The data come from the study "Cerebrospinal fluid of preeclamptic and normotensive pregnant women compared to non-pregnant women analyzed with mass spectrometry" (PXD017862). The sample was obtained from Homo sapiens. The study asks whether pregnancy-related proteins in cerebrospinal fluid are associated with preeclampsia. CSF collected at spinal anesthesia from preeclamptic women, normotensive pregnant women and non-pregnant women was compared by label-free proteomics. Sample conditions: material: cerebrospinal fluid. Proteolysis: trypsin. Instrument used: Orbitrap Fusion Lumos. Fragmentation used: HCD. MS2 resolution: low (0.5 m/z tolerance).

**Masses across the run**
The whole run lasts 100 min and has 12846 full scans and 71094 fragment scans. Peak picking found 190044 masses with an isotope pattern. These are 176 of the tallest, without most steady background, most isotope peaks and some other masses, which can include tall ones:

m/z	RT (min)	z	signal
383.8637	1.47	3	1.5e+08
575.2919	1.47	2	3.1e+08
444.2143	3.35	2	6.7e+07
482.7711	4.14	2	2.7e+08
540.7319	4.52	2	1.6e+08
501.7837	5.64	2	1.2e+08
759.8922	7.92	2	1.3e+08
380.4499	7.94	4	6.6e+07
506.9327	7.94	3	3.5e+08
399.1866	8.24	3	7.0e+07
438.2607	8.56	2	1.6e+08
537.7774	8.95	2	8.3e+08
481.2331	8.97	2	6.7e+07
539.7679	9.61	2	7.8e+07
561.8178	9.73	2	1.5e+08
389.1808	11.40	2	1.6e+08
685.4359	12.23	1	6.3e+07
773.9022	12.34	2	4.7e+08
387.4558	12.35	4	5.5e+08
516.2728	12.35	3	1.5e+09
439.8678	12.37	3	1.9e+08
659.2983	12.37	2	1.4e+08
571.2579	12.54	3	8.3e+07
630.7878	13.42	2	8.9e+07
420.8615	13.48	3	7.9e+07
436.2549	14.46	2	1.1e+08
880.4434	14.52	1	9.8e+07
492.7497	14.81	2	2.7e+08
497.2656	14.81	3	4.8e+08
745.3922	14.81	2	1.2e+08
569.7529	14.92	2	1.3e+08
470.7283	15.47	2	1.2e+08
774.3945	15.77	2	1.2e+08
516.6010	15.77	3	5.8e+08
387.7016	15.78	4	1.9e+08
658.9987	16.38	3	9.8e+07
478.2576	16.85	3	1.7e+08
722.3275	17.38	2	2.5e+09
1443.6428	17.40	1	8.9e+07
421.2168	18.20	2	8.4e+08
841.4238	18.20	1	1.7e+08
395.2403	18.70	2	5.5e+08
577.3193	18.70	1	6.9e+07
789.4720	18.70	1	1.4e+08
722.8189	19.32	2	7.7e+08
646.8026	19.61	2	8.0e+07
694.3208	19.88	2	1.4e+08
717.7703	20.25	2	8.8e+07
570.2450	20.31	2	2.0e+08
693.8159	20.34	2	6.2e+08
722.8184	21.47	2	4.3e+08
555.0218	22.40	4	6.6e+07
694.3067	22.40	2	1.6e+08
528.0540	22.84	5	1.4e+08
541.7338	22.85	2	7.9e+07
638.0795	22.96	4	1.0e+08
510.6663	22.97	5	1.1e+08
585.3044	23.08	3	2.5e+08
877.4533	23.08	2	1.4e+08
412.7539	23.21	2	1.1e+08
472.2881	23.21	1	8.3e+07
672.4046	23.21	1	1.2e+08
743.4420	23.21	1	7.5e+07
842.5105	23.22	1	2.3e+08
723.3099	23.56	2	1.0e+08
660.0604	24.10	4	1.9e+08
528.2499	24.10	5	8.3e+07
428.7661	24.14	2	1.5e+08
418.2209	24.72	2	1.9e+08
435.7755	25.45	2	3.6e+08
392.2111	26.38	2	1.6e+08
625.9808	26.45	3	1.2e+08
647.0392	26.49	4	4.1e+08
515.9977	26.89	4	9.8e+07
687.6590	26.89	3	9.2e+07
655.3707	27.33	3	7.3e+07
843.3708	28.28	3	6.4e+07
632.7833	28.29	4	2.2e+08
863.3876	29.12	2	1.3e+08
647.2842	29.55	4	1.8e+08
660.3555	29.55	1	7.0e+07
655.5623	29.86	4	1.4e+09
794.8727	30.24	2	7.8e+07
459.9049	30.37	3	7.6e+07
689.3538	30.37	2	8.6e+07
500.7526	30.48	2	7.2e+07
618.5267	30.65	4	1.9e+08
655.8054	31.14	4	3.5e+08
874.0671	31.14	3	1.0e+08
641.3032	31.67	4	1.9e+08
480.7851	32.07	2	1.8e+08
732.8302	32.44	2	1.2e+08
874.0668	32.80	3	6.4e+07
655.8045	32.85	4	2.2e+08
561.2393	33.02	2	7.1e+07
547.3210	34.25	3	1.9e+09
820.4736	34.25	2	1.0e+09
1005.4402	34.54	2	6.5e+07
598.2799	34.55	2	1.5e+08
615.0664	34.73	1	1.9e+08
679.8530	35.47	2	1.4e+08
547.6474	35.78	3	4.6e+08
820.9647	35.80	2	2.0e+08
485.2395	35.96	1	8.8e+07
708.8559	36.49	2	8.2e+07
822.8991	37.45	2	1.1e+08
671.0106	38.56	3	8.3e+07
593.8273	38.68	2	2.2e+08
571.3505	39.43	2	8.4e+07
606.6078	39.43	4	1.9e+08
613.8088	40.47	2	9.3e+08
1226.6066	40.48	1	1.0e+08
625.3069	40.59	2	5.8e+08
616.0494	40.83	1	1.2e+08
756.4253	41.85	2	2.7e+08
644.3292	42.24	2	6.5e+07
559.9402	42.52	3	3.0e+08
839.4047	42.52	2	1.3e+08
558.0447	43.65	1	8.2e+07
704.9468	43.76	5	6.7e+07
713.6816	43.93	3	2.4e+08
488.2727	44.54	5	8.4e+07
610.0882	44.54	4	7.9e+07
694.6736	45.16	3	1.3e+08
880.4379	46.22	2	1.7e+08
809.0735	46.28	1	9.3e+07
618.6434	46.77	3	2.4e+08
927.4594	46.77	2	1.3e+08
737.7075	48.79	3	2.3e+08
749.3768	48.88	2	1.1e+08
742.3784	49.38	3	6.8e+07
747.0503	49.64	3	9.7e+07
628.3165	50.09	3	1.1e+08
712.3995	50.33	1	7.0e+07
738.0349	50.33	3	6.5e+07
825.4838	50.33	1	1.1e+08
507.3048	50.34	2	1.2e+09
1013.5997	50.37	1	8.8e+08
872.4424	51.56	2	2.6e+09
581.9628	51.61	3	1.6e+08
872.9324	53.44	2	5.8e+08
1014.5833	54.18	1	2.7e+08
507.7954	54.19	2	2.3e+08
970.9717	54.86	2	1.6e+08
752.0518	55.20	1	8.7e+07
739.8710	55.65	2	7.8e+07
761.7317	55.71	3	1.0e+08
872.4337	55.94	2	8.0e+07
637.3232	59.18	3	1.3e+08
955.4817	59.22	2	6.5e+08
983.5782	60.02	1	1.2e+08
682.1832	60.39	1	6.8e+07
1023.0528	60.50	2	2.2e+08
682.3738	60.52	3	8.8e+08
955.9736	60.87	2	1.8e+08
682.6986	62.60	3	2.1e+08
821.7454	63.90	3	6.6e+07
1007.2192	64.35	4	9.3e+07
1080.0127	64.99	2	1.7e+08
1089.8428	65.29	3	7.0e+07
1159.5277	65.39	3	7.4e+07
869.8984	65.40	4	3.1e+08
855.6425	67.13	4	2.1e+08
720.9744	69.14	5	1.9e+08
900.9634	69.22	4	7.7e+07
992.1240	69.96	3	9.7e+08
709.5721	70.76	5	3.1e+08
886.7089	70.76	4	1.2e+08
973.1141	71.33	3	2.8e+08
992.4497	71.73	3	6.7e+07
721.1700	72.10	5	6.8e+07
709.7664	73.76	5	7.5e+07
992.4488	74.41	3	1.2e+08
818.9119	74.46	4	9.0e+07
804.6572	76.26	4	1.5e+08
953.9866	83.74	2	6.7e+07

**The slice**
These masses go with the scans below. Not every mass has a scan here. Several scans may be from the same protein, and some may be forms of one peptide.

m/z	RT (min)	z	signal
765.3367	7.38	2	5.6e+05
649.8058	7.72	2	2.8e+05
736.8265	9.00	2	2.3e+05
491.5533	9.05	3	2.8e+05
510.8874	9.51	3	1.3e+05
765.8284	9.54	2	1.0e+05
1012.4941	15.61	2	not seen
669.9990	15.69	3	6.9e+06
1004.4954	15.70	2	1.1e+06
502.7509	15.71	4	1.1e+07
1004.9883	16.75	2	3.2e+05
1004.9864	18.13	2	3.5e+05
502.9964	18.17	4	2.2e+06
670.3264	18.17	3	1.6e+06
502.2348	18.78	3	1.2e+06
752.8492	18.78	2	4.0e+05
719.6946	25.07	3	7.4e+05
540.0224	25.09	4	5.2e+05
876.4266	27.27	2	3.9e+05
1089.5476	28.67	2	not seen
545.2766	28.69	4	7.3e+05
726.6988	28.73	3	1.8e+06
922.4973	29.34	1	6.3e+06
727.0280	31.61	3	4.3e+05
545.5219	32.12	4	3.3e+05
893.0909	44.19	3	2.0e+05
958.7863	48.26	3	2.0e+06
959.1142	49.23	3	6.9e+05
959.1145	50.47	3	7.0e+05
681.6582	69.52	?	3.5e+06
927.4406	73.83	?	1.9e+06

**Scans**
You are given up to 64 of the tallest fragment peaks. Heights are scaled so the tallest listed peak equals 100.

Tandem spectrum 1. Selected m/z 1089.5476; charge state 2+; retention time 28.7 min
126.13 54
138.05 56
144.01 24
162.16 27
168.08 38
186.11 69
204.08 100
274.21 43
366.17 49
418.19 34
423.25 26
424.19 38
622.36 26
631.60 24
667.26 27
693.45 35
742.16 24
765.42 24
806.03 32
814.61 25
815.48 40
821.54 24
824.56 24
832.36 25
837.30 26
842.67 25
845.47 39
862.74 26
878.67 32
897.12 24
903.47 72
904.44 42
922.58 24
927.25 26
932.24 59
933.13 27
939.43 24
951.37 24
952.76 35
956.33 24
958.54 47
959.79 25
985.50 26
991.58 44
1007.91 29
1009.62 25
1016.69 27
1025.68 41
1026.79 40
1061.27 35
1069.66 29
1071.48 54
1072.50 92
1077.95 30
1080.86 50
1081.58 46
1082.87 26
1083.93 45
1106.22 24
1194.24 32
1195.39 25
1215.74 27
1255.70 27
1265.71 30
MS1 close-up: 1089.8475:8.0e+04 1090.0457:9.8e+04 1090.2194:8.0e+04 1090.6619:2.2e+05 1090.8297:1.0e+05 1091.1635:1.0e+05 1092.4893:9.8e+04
Fragment assignments:
ion	m/z
y3	423.25
y5	622.36
y6	693.45
y7	821.54
y8	958.54
y10	1215.74
y16²⁺	932.24
b18²⁺	1016.69
y9-H2O	1069.66
b8-H2O	832.36
prec-H2O²⁺	1080.86
Suggested sequence: VTDANYGELQEHKAQAYLK
Confidence: 0.99

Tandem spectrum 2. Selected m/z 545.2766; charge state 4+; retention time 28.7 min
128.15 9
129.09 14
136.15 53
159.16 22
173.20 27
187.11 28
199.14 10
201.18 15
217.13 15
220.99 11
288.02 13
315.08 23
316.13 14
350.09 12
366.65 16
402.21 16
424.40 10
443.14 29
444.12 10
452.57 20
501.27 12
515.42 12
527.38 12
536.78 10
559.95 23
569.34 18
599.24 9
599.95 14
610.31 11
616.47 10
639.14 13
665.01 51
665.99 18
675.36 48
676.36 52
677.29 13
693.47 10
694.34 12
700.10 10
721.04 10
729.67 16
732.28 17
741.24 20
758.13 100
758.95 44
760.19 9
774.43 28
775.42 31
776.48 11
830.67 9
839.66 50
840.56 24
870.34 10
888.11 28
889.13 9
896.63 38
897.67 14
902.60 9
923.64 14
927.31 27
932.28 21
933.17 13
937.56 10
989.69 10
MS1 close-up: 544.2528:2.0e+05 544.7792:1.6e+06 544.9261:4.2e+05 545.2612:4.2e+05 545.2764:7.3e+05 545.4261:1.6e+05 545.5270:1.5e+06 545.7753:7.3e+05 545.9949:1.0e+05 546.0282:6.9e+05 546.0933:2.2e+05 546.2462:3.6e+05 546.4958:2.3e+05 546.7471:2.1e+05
Fragment assignments:
ion	m/z
y6	693.47
y11²⁺	665.01
y12²⁺	729.67
y13²⁺	758.13
y14²⁺	839.66
y15²⁺	896.63
y16²⁺	932.28
y17²⁺	989.69
b2	201.18
b5	501.27
y1-H2O	129.09
y6-H2O	675.36
y6-NH3	676.36
a2	173.20
Y immonium	136.15
y6-NH3 13C	677.29
Suggested sequence: VTDANYGELQEHKAQAYLK
Confidence: 0.90

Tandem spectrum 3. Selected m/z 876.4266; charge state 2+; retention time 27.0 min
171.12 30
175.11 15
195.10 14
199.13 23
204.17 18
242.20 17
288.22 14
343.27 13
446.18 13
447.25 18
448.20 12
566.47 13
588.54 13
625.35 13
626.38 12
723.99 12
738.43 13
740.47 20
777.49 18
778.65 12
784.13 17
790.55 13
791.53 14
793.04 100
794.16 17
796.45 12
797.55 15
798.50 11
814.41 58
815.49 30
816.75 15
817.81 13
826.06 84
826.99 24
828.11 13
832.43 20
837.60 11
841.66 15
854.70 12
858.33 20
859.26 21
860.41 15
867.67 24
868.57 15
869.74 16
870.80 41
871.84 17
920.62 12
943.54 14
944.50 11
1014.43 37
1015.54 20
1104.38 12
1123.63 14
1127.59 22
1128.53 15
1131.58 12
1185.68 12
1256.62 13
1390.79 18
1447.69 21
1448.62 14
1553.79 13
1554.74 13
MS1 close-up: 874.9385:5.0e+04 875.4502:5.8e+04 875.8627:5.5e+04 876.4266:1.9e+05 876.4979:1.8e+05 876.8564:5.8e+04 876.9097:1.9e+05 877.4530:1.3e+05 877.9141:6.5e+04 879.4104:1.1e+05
Fragment assignments:
ion	m/z
y5	446.18
y7	588.54
y9	814.41
y10	943.54
y11	1014.43
y12	1127.59
y13	1256.62
y16	1553.79
y16²⁺	777.49
y17²⁺	826.06
b2	199.13
b6	625.35
b7	738.43
b8-H2O	791.53
a2	171.12
prec-H2O²⁺	867.67
y9 13C	815.49
y11 13C	1015.54
y12 13C	1128.53
y16 13C	1554.74
Suggested sequence: TPPAEELAEPQ[Deamidated]AAGGGQK
Confidence: 0.85
Could also be: TPPAEELAEPQAAGGGQ[Deamidated]K (confidence 0.15)
Positional isomers that this scan does not fully resolve.

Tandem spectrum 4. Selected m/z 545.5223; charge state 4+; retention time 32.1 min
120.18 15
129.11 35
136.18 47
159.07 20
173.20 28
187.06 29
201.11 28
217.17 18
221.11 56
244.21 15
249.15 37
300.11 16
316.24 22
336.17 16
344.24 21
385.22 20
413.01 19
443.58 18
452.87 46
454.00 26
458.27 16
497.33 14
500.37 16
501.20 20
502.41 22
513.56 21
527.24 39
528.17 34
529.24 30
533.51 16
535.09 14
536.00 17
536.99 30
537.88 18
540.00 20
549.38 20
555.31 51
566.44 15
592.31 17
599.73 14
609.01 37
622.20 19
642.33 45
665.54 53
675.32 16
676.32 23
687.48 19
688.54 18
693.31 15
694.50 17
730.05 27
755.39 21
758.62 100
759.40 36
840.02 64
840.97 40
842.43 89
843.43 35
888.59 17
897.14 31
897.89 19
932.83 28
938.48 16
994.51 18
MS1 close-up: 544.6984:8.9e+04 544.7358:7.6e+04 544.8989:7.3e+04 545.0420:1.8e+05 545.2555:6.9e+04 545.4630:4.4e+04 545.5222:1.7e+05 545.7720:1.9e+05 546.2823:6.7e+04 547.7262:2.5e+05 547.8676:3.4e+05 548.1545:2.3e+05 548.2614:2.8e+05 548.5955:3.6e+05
Against scan 2, the neutral mass is about 0.98 Da heavier. Shared peaks include scan 2's b2, b5, y6, y12²⁺, y13²⁺ and y14²⁺.
Fragment assignments:
ion	m/z
y6	693.31
y10²⁺	609.01
y11²⁺	665.54
y12²⁺	730.05
y13²⁺	758.62
y14²⁺	840.02
y15²⁺	897.14
y16²⁺	932.83
b2	201.11
b3	316.24
b5	501.20
y1-H2O	129.11
y6-H2O	675.32
y6-NH3	676.32
a2	173.20
y5 or y16³⁺	622.20
Y immonium	136.18
Suggested sequence: VTDANYGELQ[Deamidated]EHKAQAYLK
Confidence: 0.75
Could also be: VTDANYGELQEHKAQ[Deamidated]AYLK (confidence 0.15)
Positional isomers that this scan does not fully resolve.

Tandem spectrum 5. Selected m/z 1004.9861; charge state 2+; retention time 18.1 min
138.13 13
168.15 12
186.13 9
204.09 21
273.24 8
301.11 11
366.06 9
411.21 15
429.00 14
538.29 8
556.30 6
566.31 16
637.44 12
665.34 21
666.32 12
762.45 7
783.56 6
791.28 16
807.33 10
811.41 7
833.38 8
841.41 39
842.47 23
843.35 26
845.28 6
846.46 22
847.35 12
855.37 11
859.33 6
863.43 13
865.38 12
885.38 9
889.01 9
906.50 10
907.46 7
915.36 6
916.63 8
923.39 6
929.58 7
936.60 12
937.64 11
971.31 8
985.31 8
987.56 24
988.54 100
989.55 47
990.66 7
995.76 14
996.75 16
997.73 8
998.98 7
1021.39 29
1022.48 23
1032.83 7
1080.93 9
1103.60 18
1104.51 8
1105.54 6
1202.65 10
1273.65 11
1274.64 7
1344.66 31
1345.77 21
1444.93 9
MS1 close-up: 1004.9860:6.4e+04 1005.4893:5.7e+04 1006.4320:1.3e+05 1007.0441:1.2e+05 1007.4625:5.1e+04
Fragment assignments:
ion	m/z
y6	762.45
y8	988.54
y9	1103.60
y10	1202.65
y11	1273.65
y12	1344.66
y16²⁺	936.60
b2	301.11
b4	566.31
b5	665.34
b7	807.33
b8	906.50
b9	1021.39
b3-H2O	411.21
a2	273.24
a4	538.29
y11²⁺ or a5	637.44
b8 13C	907.46
y8 13C	989.55
b9 13C	1022.48
y9 13C	1104.51
y11 13C	1274.64
y12 13C	1345.77
Suggested sequence: HYQHVAAVDPEKAQ[Deamidated]QMR
Confidence: 0.50
Could also be: HYQHVAAVDPEKAQQ[Deamidated]MR (confidence 0.45)
Positional isomers that this scan does not fully resolve.

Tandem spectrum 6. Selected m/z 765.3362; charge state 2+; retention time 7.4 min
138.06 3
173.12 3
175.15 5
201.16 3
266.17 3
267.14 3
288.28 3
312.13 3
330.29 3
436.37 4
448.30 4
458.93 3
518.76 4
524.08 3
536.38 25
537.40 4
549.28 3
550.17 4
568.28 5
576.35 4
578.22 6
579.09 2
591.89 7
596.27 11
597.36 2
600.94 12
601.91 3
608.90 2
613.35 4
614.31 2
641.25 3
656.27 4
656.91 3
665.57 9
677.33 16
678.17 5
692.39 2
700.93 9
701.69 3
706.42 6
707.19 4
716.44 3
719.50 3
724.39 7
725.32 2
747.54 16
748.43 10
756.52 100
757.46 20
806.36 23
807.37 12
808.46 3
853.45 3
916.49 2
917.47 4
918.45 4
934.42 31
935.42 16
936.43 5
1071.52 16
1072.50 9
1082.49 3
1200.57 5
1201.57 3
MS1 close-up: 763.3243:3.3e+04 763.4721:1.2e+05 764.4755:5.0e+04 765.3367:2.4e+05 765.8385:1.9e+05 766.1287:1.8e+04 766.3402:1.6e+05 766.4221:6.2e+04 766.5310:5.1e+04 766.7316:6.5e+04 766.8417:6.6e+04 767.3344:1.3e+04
Fragment assignments:
ion	m/z
y1	175.15
y2	288.28
y3	448.30
y4	576.35
y5	677.33
y6	806.36
y7	934.42
y8	1071.52
y8²⁺	536.38
y9	1200.57
y9²⁺	600.94
y10²⁺	665.57
y11²⁺	700.93
b2	201.16
b3	330.29
b5	596.27
b6	724.39
b7	853.45
b9	1082.49
y7-H2O	916.49
y7-NH3	917.47
b3-H2O	312.13
b5-H2O	578.22
b6-H2O	706.42
a2	173.12
a5	568.28
prec-H2O²⁺	756.52
b5-H2O 13C	579.09
b5 13C	597.36
y5 13C	678.17
b6 13C	725.32
y6 13C	807.37
y7 13C	935.42
y8 13C	1072.50
y9 13C	1201.57
Suggested sequence: EAEEHQETQC[Carbamidomethyl]LR
Confidence: 0.99

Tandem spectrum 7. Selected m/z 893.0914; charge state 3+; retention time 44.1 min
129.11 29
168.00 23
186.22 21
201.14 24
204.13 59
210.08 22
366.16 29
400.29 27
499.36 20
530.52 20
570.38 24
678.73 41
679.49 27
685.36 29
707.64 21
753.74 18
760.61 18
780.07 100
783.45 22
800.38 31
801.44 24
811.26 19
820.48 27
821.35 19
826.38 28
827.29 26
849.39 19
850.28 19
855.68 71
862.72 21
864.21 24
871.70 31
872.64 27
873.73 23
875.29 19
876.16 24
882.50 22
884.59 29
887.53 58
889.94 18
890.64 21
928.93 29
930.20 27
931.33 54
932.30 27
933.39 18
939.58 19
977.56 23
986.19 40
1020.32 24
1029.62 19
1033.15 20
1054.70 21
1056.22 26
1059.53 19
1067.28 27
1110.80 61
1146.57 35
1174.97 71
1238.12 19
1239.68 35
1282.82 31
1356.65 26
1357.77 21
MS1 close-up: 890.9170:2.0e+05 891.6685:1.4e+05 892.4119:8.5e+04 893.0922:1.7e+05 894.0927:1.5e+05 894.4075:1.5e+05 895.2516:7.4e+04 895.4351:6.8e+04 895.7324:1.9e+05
Fragment assignments:
ion	m/z
y4	400.29
y5	499.36
y6	570.38
y7	685.36
y8	800.38
y9	931.33
y10	1059.53
y10²⁺	530.52
y13	1356.65
y13²⁺	678.73
y16²⁺	871.70
y17²⁺	928.93
y19²⁺	1067.28
y20²⁺	1110.80
y24²⁺	1282.82
y24³⁺	855.68
b2	201.14
b17²⁺	939.58
b19²⁺	1054.70
y8-NH3 or y22³⁺	783.45
b22²⁺ or y22²⁺	1174.97
prec-H2O³⁺	887.53
y9 13C	932.30
y13 13C	1357.77
Suggested sequence: LSEGASYLDHTFPAEKMDDAVAPGR
Confidence: 0.99

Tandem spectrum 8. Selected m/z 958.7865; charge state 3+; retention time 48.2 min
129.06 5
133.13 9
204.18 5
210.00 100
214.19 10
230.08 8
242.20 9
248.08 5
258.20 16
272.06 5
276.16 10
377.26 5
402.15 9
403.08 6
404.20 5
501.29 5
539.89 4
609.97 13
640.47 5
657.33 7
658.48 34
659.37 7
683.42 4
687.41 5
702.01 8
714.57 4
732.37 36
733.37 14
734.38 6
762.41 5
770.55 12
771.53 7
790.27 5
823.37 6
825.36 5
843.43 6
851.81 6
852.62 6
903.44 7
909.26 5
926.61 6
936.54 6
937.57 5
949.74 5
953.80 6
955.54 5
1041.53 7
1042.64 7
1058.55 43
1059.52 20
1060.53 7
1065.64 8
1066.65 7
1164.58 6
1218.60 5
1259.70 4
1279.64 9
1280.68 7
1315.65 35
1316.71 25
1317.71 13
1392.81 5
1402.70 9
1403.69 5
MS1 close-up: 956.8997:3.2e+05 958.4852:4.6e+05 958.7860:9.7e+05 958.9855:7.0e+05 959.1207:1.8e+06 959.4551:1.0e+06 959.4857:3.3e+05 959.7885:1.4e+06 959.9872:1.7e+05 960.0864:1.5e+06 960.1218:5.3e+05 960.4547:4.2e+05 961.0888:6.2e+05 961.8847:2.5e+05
Fragment assignments:
ion	m/z
y6	732.37
y9	1058.55
y10	1218.60
y10²⁺	609.97
y11	1315.65
y12	1402.70
y12²⁺	702.01
b2	276.16
b8	790.27
b9	903.44
b12	1259.70
b13²⁺	687.41
y1-H2O	129.06
y7-NH3	843.43
y9-NH3	1041.53
b2-H2O	258.20
b4-H2O	402.15
b5-H2O	501.29
a2	248.08
y11²⁺ or y17³⁺	658.48
y6 13C	733.37
y9 13C	1059.52
y11 13C	1316.71
y12 13C	1403.69
Suggested sequence: DC[Carbamidomethyl]GSVDGVIKEVNVSPC[Carbamidomethyl]PTQPC[Carbamidomethyl]QLSK
Confidence: 0.90

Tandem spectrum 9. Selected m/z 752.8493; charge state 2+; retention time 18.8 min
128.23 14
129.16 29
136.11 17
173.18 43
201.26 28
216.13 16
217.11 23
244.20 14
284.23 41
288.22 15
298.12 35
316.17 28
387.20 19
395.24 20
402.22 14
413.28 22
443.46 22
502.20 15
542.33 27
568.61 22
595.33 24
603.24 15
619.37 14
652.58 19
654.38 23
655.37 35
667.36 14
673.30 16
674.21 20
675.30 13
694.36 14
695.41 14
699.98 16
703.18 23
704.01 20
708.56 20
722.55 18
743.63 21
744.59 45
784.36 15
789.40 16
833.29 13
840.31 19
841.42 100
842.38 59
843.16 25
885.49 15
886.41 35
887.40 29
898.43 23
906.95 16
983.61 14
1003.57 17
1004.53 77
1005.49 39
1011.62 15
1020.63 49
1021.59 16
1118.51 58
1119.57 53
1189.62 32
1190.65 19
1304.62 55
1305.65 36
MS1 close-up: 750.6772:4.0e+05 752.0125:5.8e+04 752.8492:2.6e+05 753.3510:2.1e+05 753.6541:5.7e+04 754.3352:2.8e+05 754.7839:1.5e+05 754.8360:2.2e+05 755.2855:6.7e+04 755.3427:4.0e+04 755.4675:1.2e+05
Fragment assignments:
ion	m/z
y2	284.23
y3	413.28
y4	542.33
y5	655.37
y6	784.36
y7	841.42
y8	1004.53
y9	1118.51
y10	1189.62
y10²⁺	595.33
y11	1304.62
b2	201.26
b3	316.17
b4	387.20
y1-H2O	129.16
y3-H2O	395.24
b3-H2O	298.12
b8-NH3	833.29
a2	173.18
a3	288.22
Y immonium	136.11
y7 13C	842.38
y8 13C	1005.49
y10 13C	1190.65
y11 13C	1305.65
Suggested sequence: VTDANYGELQ[Deamidated]EHK
Confidence: 0.98

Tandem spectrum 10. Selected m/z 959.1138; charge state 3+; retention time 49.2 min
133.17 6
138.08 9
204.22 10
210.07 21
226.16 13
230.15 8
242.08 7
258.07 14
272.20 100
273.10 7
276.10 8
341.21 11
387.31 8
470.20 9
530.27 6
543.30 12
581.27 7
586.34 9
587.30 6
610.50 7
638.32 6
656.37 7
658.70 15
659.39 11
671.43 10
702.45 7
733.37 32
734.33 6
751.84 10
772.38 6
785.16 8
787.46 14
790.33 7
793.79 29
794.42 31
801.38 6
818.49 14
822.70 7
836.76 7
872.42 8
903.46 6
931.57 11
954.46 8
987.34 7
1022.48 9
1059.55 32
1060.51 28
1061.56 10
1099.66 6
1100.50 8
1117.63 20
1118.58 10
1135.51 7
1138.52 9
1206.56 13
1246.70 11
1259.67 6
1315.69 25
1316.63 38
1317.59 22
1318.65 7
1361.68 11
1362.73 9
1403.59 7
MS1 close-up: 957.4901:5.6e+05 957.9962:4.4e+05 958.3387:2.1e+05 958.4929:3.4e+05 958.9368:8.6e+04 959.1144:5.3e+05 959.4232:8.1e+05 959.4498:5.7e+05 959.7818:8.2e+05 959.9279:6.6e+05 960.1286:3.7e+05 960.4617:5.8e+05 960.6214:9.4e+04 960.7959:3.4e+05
Against scan 8, this peptide measures about 0.98 Da heavier. The peaks in common include that scan's b2, b8, b9, b12 and y12²⁺.
Fragment assignments:
ion	m/z
y6	733.37
y9	1059.55
y9²⁺	530.27
y10²⁺	610.50
y11	1316.63
y12	1403.59
y12²⁺	702.45
y13²⁺	751.84
y17²⁺	987.34
b2	276.10
b8	790.33
b9	903.46
b12	1259.67
b2-H2O	258.07
b8-H2O	772.38
y17³⁺ or y11²⁺	658.70
y6 13C	734.33
y11 13C	1317.59
Suggested sequence: DC[Carbamidomethyl]GSVDGVIKEVNVSPC[Carbamidomethyl]PTQPC[Carbamidomethyl]Q[Deamidated]LSK
Confidence: 0.80
Could also be: something else (confidence 0.20)

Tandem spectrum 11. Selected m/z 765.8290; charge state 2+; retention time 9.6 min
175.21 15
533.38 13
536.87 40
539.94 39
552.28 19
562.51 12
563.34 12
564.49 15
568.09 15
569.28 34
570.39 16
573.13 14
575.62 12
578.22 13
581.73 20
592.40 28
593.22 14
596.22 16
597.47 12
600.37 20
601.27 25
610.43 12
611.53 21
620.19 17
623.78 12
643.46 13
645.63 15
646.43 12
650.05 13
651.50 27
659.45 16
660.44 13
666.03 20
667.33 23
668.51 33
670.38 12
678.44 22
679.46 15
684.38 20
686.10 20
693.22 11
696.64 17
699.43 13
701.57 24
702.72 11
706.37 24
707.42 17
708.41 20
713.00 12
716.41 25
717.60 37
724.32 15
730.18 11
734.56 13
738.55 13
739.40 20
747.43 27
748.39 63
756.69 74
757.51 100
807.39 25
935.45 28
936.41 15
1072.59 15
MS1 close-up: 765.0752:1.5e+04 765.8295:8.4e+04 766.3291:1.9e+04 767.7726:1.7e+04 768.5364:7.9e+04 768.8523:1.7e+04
Relative to scan 6, this peptide measures about 0.99 Da heavier. Recurring here: that scan's b5, b6, y1, y8²⁺, y9²⁺ and y10²⁺.
Fragment assignments:
ion	m/z
y1	175.21
y5	678.44
y6	807.39
y7	935.45
y8	1072.59
y8²⁺	536.87
y9²⁺	601.27
y10²⁺	666.03
y11²⁺	701.57
b5	596.22
b6	724.32
b5-H2O	578.22
b6-H2O	706.37
prec-H2O²⁺	756.69
Suggested sequence: EAEEHQETQ[Deamidated]C[Carbamidomethyl]LR
Confidence: 0.90

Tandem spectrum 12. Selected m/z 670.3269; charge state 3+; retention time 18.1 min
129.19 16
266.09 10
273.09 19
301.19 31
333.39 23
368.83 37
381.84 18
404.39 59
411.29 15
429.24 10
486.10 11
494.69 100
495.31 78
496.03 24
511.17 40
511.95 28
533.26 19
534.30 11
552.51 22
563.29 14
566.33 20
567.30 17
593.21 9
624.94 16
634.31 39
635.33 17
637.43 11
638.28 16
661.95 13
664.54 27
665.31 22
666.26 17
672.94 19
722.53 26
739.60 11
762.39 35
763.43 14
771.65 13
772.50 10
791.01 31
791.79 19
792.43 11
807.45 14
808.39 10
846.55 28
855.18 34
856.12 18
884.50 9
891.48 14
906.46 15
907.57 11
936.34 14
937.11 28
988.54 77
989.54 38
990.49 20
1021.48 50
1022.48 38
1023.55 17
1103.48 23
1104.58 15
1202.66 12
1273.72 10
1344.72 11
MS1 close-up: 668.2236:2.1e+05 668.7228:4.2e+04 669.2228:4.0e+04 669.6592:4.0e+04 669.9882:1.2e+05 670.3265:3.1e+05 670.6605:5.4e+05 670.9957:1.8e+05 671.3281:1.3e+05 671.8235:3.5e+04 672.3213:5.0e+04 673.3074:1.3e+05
Fragment assignments:
ion	m/z
y4	563.29
y5	634.31
y6	762.39
y6²⁺	381.84
y7	891.48
y8	988.54
y8²⁺	494.69
y9	1103.48
y9²⁺	552.51
y10	1202.66
y11	1273.72
y11²⁺	637.43
y12	1344.72
y12²⁺	672.94
y13²⁺	722.53
y14²⁺	791.01
y15²⁺	855.18
y16²⁺	936.34
b2	301.19
b3	429.24
b4	566.33
b5²⁺	333.39
b7	807.45
b7²⁺	404.39
b8	906.46
b9	1021.48
b9²⁺	511.17
a2	273.09
b6²⁺ or y9³⁺	368.83
y5 13C	635.33
y6 13C	763.43
y8 13C	989.54
b9 13C	1022.48
y9 13C	1104.58
Suggested sequence: HYQHVAAVDPEKAQQ[Deamidated]MR
Confidence: 0.55
Could also be: HYQHVAAVDPEKAQ[Deamidated]QMR (confidence 0.40)
Positional isomers that this scan does not fully resolve.

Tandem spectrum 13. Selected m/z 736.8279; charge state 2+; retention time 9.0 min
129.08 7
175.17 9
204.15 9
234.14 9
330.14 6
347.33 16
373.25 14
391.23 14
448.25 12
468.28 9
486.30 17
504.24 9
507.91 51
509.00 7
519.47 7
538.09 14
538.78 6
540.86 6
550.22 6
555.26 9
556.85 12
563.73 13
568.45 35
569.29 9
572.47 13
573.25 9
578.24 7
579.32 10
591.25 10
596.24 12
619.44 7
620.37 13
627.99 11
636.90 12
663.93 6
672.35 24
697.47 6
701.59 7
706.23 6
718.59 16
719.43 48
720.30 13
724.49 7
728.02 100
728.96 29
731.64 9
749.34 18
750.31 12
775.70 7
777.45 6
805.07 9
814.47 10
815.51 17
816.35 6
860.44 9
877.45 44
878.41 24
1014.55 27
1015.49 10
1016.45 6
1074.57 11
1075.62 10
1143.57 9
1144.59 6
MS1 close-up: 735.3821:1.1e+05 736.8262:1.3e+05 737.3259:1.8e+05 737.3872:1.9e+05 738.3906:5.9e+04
Compared with scan 6, the neutral mass is about 57.02 Da lighter. Recurring here: that scan's b3, b5, b6 and y1. Moved by the same mass: that scan's y3 to 391.23, y4 to 519.47, y5 to 620.37, y6 to 749.34, y7 to 877.45.
Fragment assignments:
ion	m/z
y1	175.17
y3	391.23
y4	519.47
y5	620.37
y6	749.34
y7	877.45
y8	1014.55
y8²⁺	507.91
y9	1143.57
y9²⁺	572.47
y10²⁺	636.90
y11²⁺	672.35
b3	330.14
b5	596.24
b6	724.49
y3-H2O	373.25
y7-NH3	860.44
b5-H2O	578.24
b6-H2O	706.23
prec-H2O²⁺	728.02
y7 13C	878.41
y8 13C	1015.49
y9 13C	1144.59
Suggested sequence: EAEEHQETQCLR
Confidence: 0.99

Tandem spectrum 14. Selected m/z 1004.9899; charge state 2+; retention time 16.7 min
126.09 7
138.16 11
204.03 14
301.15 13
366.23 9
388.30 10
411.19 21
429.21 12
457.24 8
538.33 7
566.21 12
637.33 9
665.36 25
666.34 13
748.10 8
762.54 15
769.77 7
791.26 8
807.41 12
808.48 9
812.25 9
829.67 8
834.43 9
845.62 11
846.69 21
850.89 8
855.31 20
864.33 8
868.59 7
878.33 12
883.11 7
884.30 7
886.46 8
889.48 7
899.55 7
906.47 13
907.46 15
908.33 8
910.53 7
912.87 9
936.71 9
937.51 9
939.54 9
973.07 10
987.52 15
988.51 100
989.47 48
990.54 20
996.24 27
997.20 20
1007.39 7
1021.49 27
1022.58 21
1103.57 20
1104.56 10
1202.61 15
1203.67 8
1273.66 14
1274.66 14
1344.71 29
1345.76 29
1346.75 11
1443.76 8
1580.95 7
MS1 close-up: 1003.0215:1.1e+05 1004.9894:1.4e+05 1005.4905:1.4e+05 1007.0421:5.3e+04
Fragment assignments:
ion	m/z
y6	762.54
y8	988.51
y9	1103.57
y10	1202.61
y11	1273.66
y12	1344.71
y13	1443.76
y14	1580.95
y14²⁺	791.26
y16²⁺	936.71
b2	301.15
b3	429.21
b4	566.21
b5	665.36
b7	807.41
b8	906.47
b9	1021.49
b3-H2O	411.19
b8-NH3	889.48
a4	538.33
a5 or y11²⁺	637.33
prec-H2O²⁺	996.24
b5 13C	666.34
y8 13C	989.47
b9 13C	1022.58
y9 13C	1104.56
y10 13C	1203.67
y12 13C	1345.76
Suggested sequence: HYQHVAAVDPEKAQ[Deamidated]QMR
Confidence: 0.50
Could also be: HYQHVAAVDPEKAQQ[Deamidated]MR (confidence 0.45)
Positional isomers that this scan does not fully resolve.

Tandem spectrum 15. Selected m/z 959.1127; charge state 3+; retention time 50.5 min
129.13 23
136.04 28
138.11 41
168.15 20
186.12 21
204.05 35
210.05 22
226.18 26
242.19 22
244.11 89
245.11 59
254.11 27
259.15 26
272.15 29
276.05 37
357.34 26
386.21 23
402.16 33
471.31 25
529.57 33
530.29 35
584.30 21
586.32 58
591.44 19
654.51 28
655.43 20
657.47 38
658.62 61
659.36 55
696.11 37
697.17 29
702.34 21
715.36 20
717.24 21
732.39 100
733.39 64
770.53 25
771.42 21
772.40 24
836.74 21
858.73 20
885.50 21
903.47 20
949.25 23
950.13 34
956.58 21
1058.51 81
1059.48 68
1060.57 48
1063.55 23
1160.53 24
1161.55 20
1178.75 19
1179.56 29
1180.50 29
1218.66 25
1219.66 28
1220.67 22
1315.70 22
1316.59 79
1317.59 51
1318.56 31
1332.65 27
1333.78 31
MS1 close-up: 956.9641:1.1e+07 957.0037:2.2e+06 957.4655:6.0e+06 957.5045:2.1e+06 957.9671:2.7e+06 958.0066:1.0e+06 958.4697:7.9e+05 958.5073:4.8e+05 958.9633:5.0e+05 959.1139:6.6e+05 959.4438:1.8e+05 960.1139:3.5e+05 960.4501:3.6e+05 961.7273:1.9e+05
Fragment assignments:
ion	m/z
y6	732.39
y9²⁺	530.29
y10	1219.66
y11	1316.59
y12²⁺	702.34
y15²⁺	858.73
y17³⁺	658.62
y18³⁺	696.11
y21²⁺	1179.56
b2	276.05
b9	903.47
b11	1160.53
y1-H2O	129.13
y6-NH3	715.36
b4-H2O	402.16
b9-H2O	885.50
b20-H2O²⁺	1063.55
b11 13C	1161.55
y10 13C	1220.67
y11 13C	1317.59
Suggested sequence: DC[Carbamidomethyl]GSVDGVIKEVNVSPC[Carbamidomethyl]PTQ[Deamidated]PC[Carbamidomethyl]QLSK
Confidence: 0.50
Could also be: DC[Carbamidomethyl]GSVDGVIKEVNVSPC[Carbamidomethyl]PTQPC[Carbamidomethyl]Q[Deamidated]LSK (confidence 0.35); something else (confidence 0.15)
Positional isomers that this scan does not fully resolve.

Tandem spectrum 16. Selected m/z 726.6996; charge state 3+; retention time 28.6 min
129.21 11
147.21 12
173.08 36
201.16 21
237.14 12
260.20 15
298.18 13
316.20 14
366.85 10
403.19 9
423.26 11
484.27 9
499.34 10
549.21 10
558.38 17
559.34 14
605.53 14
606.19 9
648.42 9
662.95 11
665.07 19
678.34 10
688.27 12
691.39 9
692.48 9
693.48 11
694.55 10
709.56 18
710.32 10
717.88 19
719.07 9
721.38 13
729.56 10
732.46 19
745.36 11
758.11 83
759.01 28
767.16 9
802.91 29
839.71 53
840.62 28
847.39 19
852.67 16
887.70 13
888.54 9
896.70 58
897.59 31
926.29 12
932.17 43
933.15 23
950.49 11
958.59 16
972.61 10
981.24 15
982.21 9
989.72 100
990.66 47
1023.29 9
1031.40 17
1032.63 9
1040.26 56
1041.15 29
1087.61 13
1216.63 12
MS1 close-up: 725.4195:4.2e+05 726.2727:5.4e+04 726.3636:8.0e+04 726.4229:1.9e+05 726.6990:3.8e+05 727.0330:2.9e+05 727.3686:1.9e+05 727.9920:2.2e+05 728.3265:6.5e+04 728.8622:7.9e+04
Same neutral mass as scan 2, at another charge and at about the same time. The peaks in common include scan 2's y6, y11²⁺, y12²⁺, y13²⁺, y14²⁺, y15²⁺, y16²⁺ and y17²⁺.
Fragment assignments:
ion	m/z
y1	147.21
y2	260.20
y3	423.26
y6	693.48
y8	958.59
y9	1087.61
y11²⁺	665.07
y12²⁺	729.56
y13²⁺	758.11
y14²⁺	839.71
y15²⁺	896.70
y16²⁺	932.17
y17²⁺	989.72
y18²⁺	1040.26
b2	201.16
b3	316.20
b7	721.38
b18³⁺	678.34
b3-H2O	298.18
b5-NH3	484.27
a2	173.08
Suggested sequence: VTDANYGELQEHKAQAYLK
Confidence: 0.99

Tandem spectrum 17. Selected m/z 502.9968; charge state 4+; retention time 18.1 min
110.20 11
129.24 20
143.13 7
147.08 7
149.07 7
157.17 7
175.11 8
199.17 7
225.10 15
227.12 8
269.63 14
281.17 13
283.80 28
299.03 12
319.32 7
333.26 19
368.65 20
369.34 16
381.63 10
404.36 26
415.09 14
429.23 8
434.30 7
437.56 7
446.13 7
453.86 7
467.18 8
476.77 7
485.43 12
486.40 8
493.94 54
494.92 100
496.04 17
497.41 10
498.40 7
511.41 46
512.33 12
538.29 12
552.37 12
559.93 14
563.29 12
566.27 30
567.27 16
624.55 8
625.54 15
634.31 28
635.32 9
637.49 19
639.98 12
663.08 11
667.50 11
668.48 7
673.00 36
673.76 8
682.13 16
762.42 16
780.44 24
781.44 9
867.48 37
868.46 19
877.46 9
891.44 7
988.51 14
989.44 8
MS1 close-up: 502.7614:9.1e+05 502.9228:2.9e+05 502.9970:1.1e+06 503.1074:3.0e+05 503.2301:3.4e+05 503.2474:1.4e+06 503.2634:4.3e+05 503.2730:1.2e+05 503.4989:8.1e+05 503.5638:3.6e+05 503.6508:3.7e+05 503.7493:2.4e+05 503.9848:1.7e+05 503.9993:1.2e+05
Fragment assignments:
ion	m/z
y1	175.11
y3	434.30
y4	563.29
y5	634.31
y6	762.42
y7	891.44
y8	988.51
y8²⁺	494.92
y9²⁺	552.37
y11²⁺	637.49
y12²⁺	673.00
b3	429.23
b4	566.27
b4²⁺	283.80
b5²⁺	333.26
b7²⁺	404.36
b8²⁺	453.86
b9²⁺	511.41
b10²⁺	559.93
b11²⁺	624.55
y1-H2O	157.17
a4	538.29
b6²⁺ or y9³⁺	368.65
y5 13C	635.32
y8 13C	989.44
Suggested sequence: HYQHVAAVDPEKAQ[Deamidated]QMR
Confidence: 0.90
Could also be: HYQHVAAVDPEKAQQ[Deamidated]MR (confidence 0.10)
Positional isomers that this scan does not fully resolve.

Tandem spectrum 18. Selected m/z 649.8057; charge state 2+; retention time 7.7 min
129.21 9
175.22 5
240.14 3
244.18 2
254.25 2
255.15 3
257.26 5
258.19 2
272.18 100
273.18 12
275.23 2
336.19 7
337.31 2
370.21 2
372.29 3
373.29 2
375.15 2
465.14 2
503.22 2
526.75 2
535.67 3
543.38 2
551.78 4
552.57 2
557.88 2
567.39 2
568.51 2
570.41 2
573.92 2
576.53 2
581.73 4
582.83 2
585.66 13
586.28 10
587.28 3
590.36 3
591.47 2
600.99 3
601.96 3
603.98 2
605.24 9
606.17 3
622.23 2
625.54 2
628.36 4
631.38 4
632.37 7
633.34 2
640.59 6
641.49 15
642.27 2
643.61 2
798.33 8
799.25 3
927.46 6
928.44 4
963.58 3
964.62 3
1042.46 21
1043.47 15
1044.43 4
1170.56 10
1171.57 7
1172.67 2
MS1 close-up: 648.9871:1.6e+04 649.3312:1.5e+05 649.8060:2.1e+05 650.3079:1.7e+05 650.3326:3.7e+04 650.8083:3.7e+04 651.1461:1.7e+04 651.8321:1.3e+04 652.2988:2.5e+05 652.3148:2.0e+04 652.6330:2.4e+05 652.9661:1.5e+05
Fragment assignments: nothing assigned
Suggested sequence: not identified

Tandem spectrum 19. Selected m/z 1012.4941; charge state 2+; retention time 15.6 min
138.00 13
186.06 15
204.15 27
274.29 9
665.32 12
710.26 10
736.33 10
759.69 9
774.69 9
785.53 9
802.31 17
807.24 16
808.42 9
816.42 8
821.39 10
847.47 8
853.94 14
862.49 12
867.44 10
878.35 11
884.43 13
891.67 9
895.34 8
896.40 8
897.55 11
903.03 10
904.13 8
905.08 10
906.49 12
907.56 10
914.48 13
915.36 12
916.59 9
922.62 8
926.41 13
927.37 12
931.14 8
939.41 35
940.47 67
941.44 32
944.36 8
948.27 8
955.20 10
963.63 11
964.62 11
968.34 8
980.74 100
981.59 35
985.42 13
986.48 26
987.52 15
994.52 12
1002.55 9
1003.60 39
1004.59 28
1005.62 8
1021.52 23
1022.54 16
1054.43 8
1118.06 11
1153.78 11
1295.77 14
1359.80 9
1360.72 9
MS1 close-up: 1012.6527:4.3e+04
Fragment assignments:
ion	m/z
y12	1359.80
y15²⁺	862.49
b5	665.32
b6	736.33
b9	1021.52
y8-NH3	986.48
y7 or b8	906.49
y8-NH3 13C	987.52
b9 13C	1022.54
y12 13C	1360.72
Suggested sequence: HYQHVAAVDPEKAQQM[Oxidation]R
Confidence: 0.99

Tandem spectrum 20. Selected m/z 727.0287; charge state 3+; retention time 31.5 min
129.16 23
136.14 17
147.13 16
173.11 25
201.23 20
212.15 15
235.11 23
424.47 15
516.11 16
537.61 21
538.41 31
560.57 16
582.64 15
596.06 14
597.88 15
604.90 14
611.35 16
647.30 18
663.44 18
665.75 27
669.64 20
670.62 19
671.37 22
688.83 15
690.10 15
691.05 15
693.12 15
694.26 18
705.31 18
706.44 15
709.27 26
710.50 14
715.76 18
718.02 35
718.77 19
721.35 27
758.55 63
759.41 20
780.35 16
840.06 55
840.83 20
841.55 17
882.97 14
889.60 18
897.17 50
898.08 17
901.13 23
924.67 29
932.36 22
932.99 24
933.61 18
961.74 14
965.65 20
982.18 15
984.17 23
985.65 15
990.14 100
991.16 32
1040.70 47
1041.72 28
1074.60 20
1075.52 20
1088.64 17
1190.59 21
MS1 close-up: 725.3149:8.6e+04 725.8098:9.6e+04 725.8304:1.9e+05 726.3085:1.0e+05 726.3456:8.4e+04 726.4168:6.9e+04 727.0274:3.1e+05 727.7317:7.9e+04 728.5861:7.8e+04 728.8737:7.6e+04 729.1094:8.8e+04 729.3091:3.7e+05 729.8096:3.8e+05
Relative to scan 2, this peptide measures about 0.99 Da heavier. Shared peaks include scan 2's b2, y13²⁺, y14²⁺, y16²⁺ and y17²⁺.
Fragment assignments:
ion	m/z
y1	147.13
y3²⁺	212.15
y9	1088.64
y11²⁺	665.75
y13²⁺	758.55
y14²⁺	840.06
y14³⁺	560.57
y15²⁺	897.17
y16²⁺	932.36
y17²⁺	990.14
y18²⁺	1040.70
b2	201.23
y1-H2O	129.16
b6-NH3	647.30
a2	173.11
y6 or y18³⁺	694.26
Y immonium	136.14
Suggested sequence: VTDANYGELQEHKAQ[Deamidated]AYLK
Confidence: 0.70
Could also be: VTDANYGELQ[Deamidated]EHKAQAYLK (confidence 0.10); something else (confidence 0.20)
Positional isomers that this scan does not fully resolve.

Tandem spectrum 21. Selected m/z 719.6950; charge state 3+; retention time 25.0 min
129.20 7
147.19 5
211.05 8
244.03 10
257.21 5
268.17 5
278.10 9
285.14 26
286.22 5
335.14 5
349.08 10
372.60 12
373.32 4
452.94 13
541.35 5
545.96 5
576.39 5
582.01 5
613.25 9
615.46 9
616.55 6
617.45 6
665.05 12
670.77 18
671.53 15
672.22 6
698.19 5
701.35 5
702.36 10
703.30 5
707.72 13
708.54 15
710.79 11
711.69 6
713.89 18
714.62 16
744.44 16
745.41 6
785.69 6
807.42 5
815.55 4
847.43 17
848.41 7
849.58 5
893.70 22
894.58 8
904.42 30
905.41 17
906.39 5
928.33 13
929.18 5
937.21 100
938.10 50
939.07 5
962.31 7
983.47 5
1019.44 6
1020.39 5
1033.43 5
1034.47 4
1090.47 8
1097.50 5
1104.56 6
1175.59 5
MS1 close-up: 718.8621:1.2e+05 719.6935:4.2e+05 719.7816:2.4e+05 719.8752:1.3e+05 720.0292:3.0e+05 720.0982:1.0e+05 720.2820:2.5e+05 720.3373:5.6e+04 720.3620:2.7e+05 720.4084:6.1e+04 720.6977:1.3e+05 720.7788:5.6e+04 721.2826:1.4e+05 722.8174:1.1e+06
Fragment assignments:
ion	m/z
y6	576.39
y8	744.44
y9	815.55
y13²⁺	665.05
y15²⁺	785.69
y17²⁺	893.70
y18²⁺	937.21
y19³⁺	670.77
b2	285.14
b6	701.35
b10²⁺	615.46
b12²⁺	707.72
y2-H2O	244.03
a2	257.21
prec-H2O³⁺	713.89
y8 13C	745.41
Suggested sequence: FHSSEIQRDELAPAGTGVSR
Confidence: 0.99

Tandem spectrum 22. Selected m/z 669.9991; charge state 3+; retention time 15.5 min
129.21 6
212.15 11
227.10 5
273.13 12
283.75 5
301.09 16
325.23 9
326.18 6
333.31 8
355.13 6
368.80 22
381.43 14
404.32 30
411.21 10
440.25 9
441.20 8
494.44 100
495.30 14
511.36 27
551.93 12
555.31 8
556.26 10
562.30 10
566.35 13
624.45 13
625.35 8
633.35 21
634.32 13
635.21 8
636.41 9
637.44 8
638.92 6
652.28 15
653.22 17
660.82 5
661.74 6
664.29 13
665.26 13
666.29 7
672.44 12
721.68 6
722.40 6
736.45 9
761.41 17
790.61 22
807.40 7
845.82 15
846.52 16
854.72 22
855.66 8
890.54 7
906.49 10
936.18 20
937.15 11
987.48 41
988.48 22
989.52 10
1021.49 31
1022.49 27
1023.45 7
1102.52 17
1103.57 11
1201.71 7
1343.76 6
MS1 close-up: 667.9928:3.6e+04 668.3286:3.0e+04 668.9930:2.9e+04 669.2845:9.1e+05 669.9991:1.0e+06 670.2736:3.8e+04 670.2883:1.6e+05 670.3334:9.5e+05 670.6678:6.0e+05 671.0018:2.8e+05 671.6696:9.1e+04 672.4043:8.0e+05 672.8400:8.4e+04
Relative to scan 17, this peptide measures about 0.98 Da lighter. Recurring here: that scan's b4, b4²⁺, b5²⁺, b7²⁺, b9²⁺, b11²⁺, y8²⁺ and y9²⁺.
Fragment assignments:
ion	m/z
y4	562.30
y5	633.35
y6	761.41
y6²⁺	381.43
y7	890.54
y8	987.48
y8²⁺	494.44
y9	1102.52
y9²⁺	551.93
y10	1201.71
y12	1343.76
y12²⁺	672.44
y13²⁺	721.68
y14²⁺	790.61
y15²⁺	854.72
y16²⁺	936.18
b2	301.09
b4	566.35
b4²⁺	283.75
b5	665.26
b5²⁺	333.31
b6	736.45
b6²⁺	368.80
b7	807.40
b7²⁺	404.32
b8	906.49
b9	1021.49
b9²⁺	511.36
b11²⁺	624.45
b3-H2O	411.21
a2	273.13
prec-H2O³⁺	664.29
b5 13C	666.29
y8 13C	988.48
y9 13C	1103.57
Suggested sequence: HYQHVAAVDPEKAQQMR
Confidence: 0.99

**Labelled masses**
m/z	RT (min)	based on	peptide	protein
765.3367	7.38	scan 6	EAEEHQETQC[Carbamidomethyl]LR	RARRES2
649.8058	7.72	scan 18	unknown	-
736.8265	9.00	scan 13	EAEEHQETQCLR	RARRES2
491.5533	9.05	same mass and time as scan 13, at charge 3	EAEEHQETQCLR	RARRES2
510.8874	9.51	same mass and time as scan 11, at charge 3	EAEEHQETQ[Deamidated]C[Carbamidomethyl]LR	RARRES2
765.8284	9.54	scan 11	EAEEHQETQ[Deamidated]C[Carbamidomethyl]LR	RARRES2
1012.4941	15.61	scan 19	HYQHVAAVDPEKAQQM[Oxidation]R	APLP1
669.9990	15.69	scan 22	HYQHVAAVDPEKAQQMR	APLP1
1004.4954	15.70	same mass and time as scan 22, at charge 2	HYQHVAAVDPEKAQQMR	APLP1
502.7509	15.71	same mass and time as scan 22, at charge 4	HYQHVAAVDPEKAQQMR	APLP1
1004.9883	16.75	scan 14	HYQHVAAVDPEKAQ[Deamidated]QMR (site uncertain)	APLP1
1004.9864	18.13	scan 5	HYQHVAAVDPEKAQ[Deamidated]QMR (site uncertain)	APLP1
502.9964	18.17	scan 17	HYQHVAAVDPEKAQ[Deamidated]QMR (site uncertain)	APLP1
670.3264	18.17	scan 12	HYQHVAAVDPEKAQQ[Deamidated]MR (site uncertain)	APLP1
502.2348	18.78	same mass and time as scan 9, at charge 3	VTDANYGELQ[Deamidated]EHK	VSTM2A
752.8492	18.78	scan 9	VTDANYGELQ[Deamidated]EHK	VSTM2A
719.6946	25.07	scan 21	FHSSEIQRDELAPAGTGVSR	APLP1
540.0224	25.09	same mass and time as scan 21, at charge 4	FHSSEIQRDELAPAGTGVSR	APLP1
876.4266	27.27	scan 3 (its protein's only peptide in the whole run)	TPPAEELAEPQ[Deamidated]AAGGGQK (site uncertain)	NPPC (rests on one peptide)
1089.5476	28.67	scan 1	VTDANYGELQEHKAQAYLK	VSTM2A
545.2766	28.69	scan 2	VTDANYGELQEHKAQAYLK	VSTM2A
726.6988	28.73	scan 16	VTDANYGELQEHKAQAYLK	VSTM2A
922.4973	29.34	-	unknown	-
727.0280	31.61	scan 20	VTDANYGELQEHKAQ[Deamidated]AYLK (uncertain)	VSTM2A, if the peptide is right
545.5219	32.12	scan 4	VTDANYGELQ[Deamidated]EHKAQAYLK (site uncertain)	VSTM2A
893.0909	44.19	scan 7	LSEGASYLDHTFPAEKMDDAVAPGR	F5
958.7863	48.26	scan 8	DC[Carbamidomethyl]GSVDGVIKEVNVSPC[Carbamidomethyl]PTQPC[Carbamidomethyl]QLSK	NPC2
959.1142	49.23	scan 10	DC[Carbamidomethyl]GSVDGVIKEVNVSPC[Carbamidomethyl]PTQPC[Carbamidomethyl]Q[Deamidated]LSK (uncertain)	NPC2, if the peptide is right
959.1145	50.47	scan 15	DC[Carbamidomethyl]GSVDGVIKEVNVSPC[Carbamidomethyl]PTQ[Deamidated]PC[Carbamidomethyl]QLSK (only a guess)	NPC2, if the peptide is right
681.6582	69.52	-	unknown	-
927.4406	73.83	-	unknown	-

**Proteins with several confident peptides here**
- Scans 1, 2, 4, 9 and 16: 2 peptides of V-set and transmembrane domain-containing protein 2A (VSTM2A, Q8TAG5). These scans cover residues 129-147 of its 236 residues. Scan 20 may belong here too.
- Scans 5, 12, 14, 17, 19, 21 and 22: 2 peptides of Amyloid beta precursor like protein 1 (APLP1, P51693). These scans cover residues 430-446 and 560-579 of its 650 residues.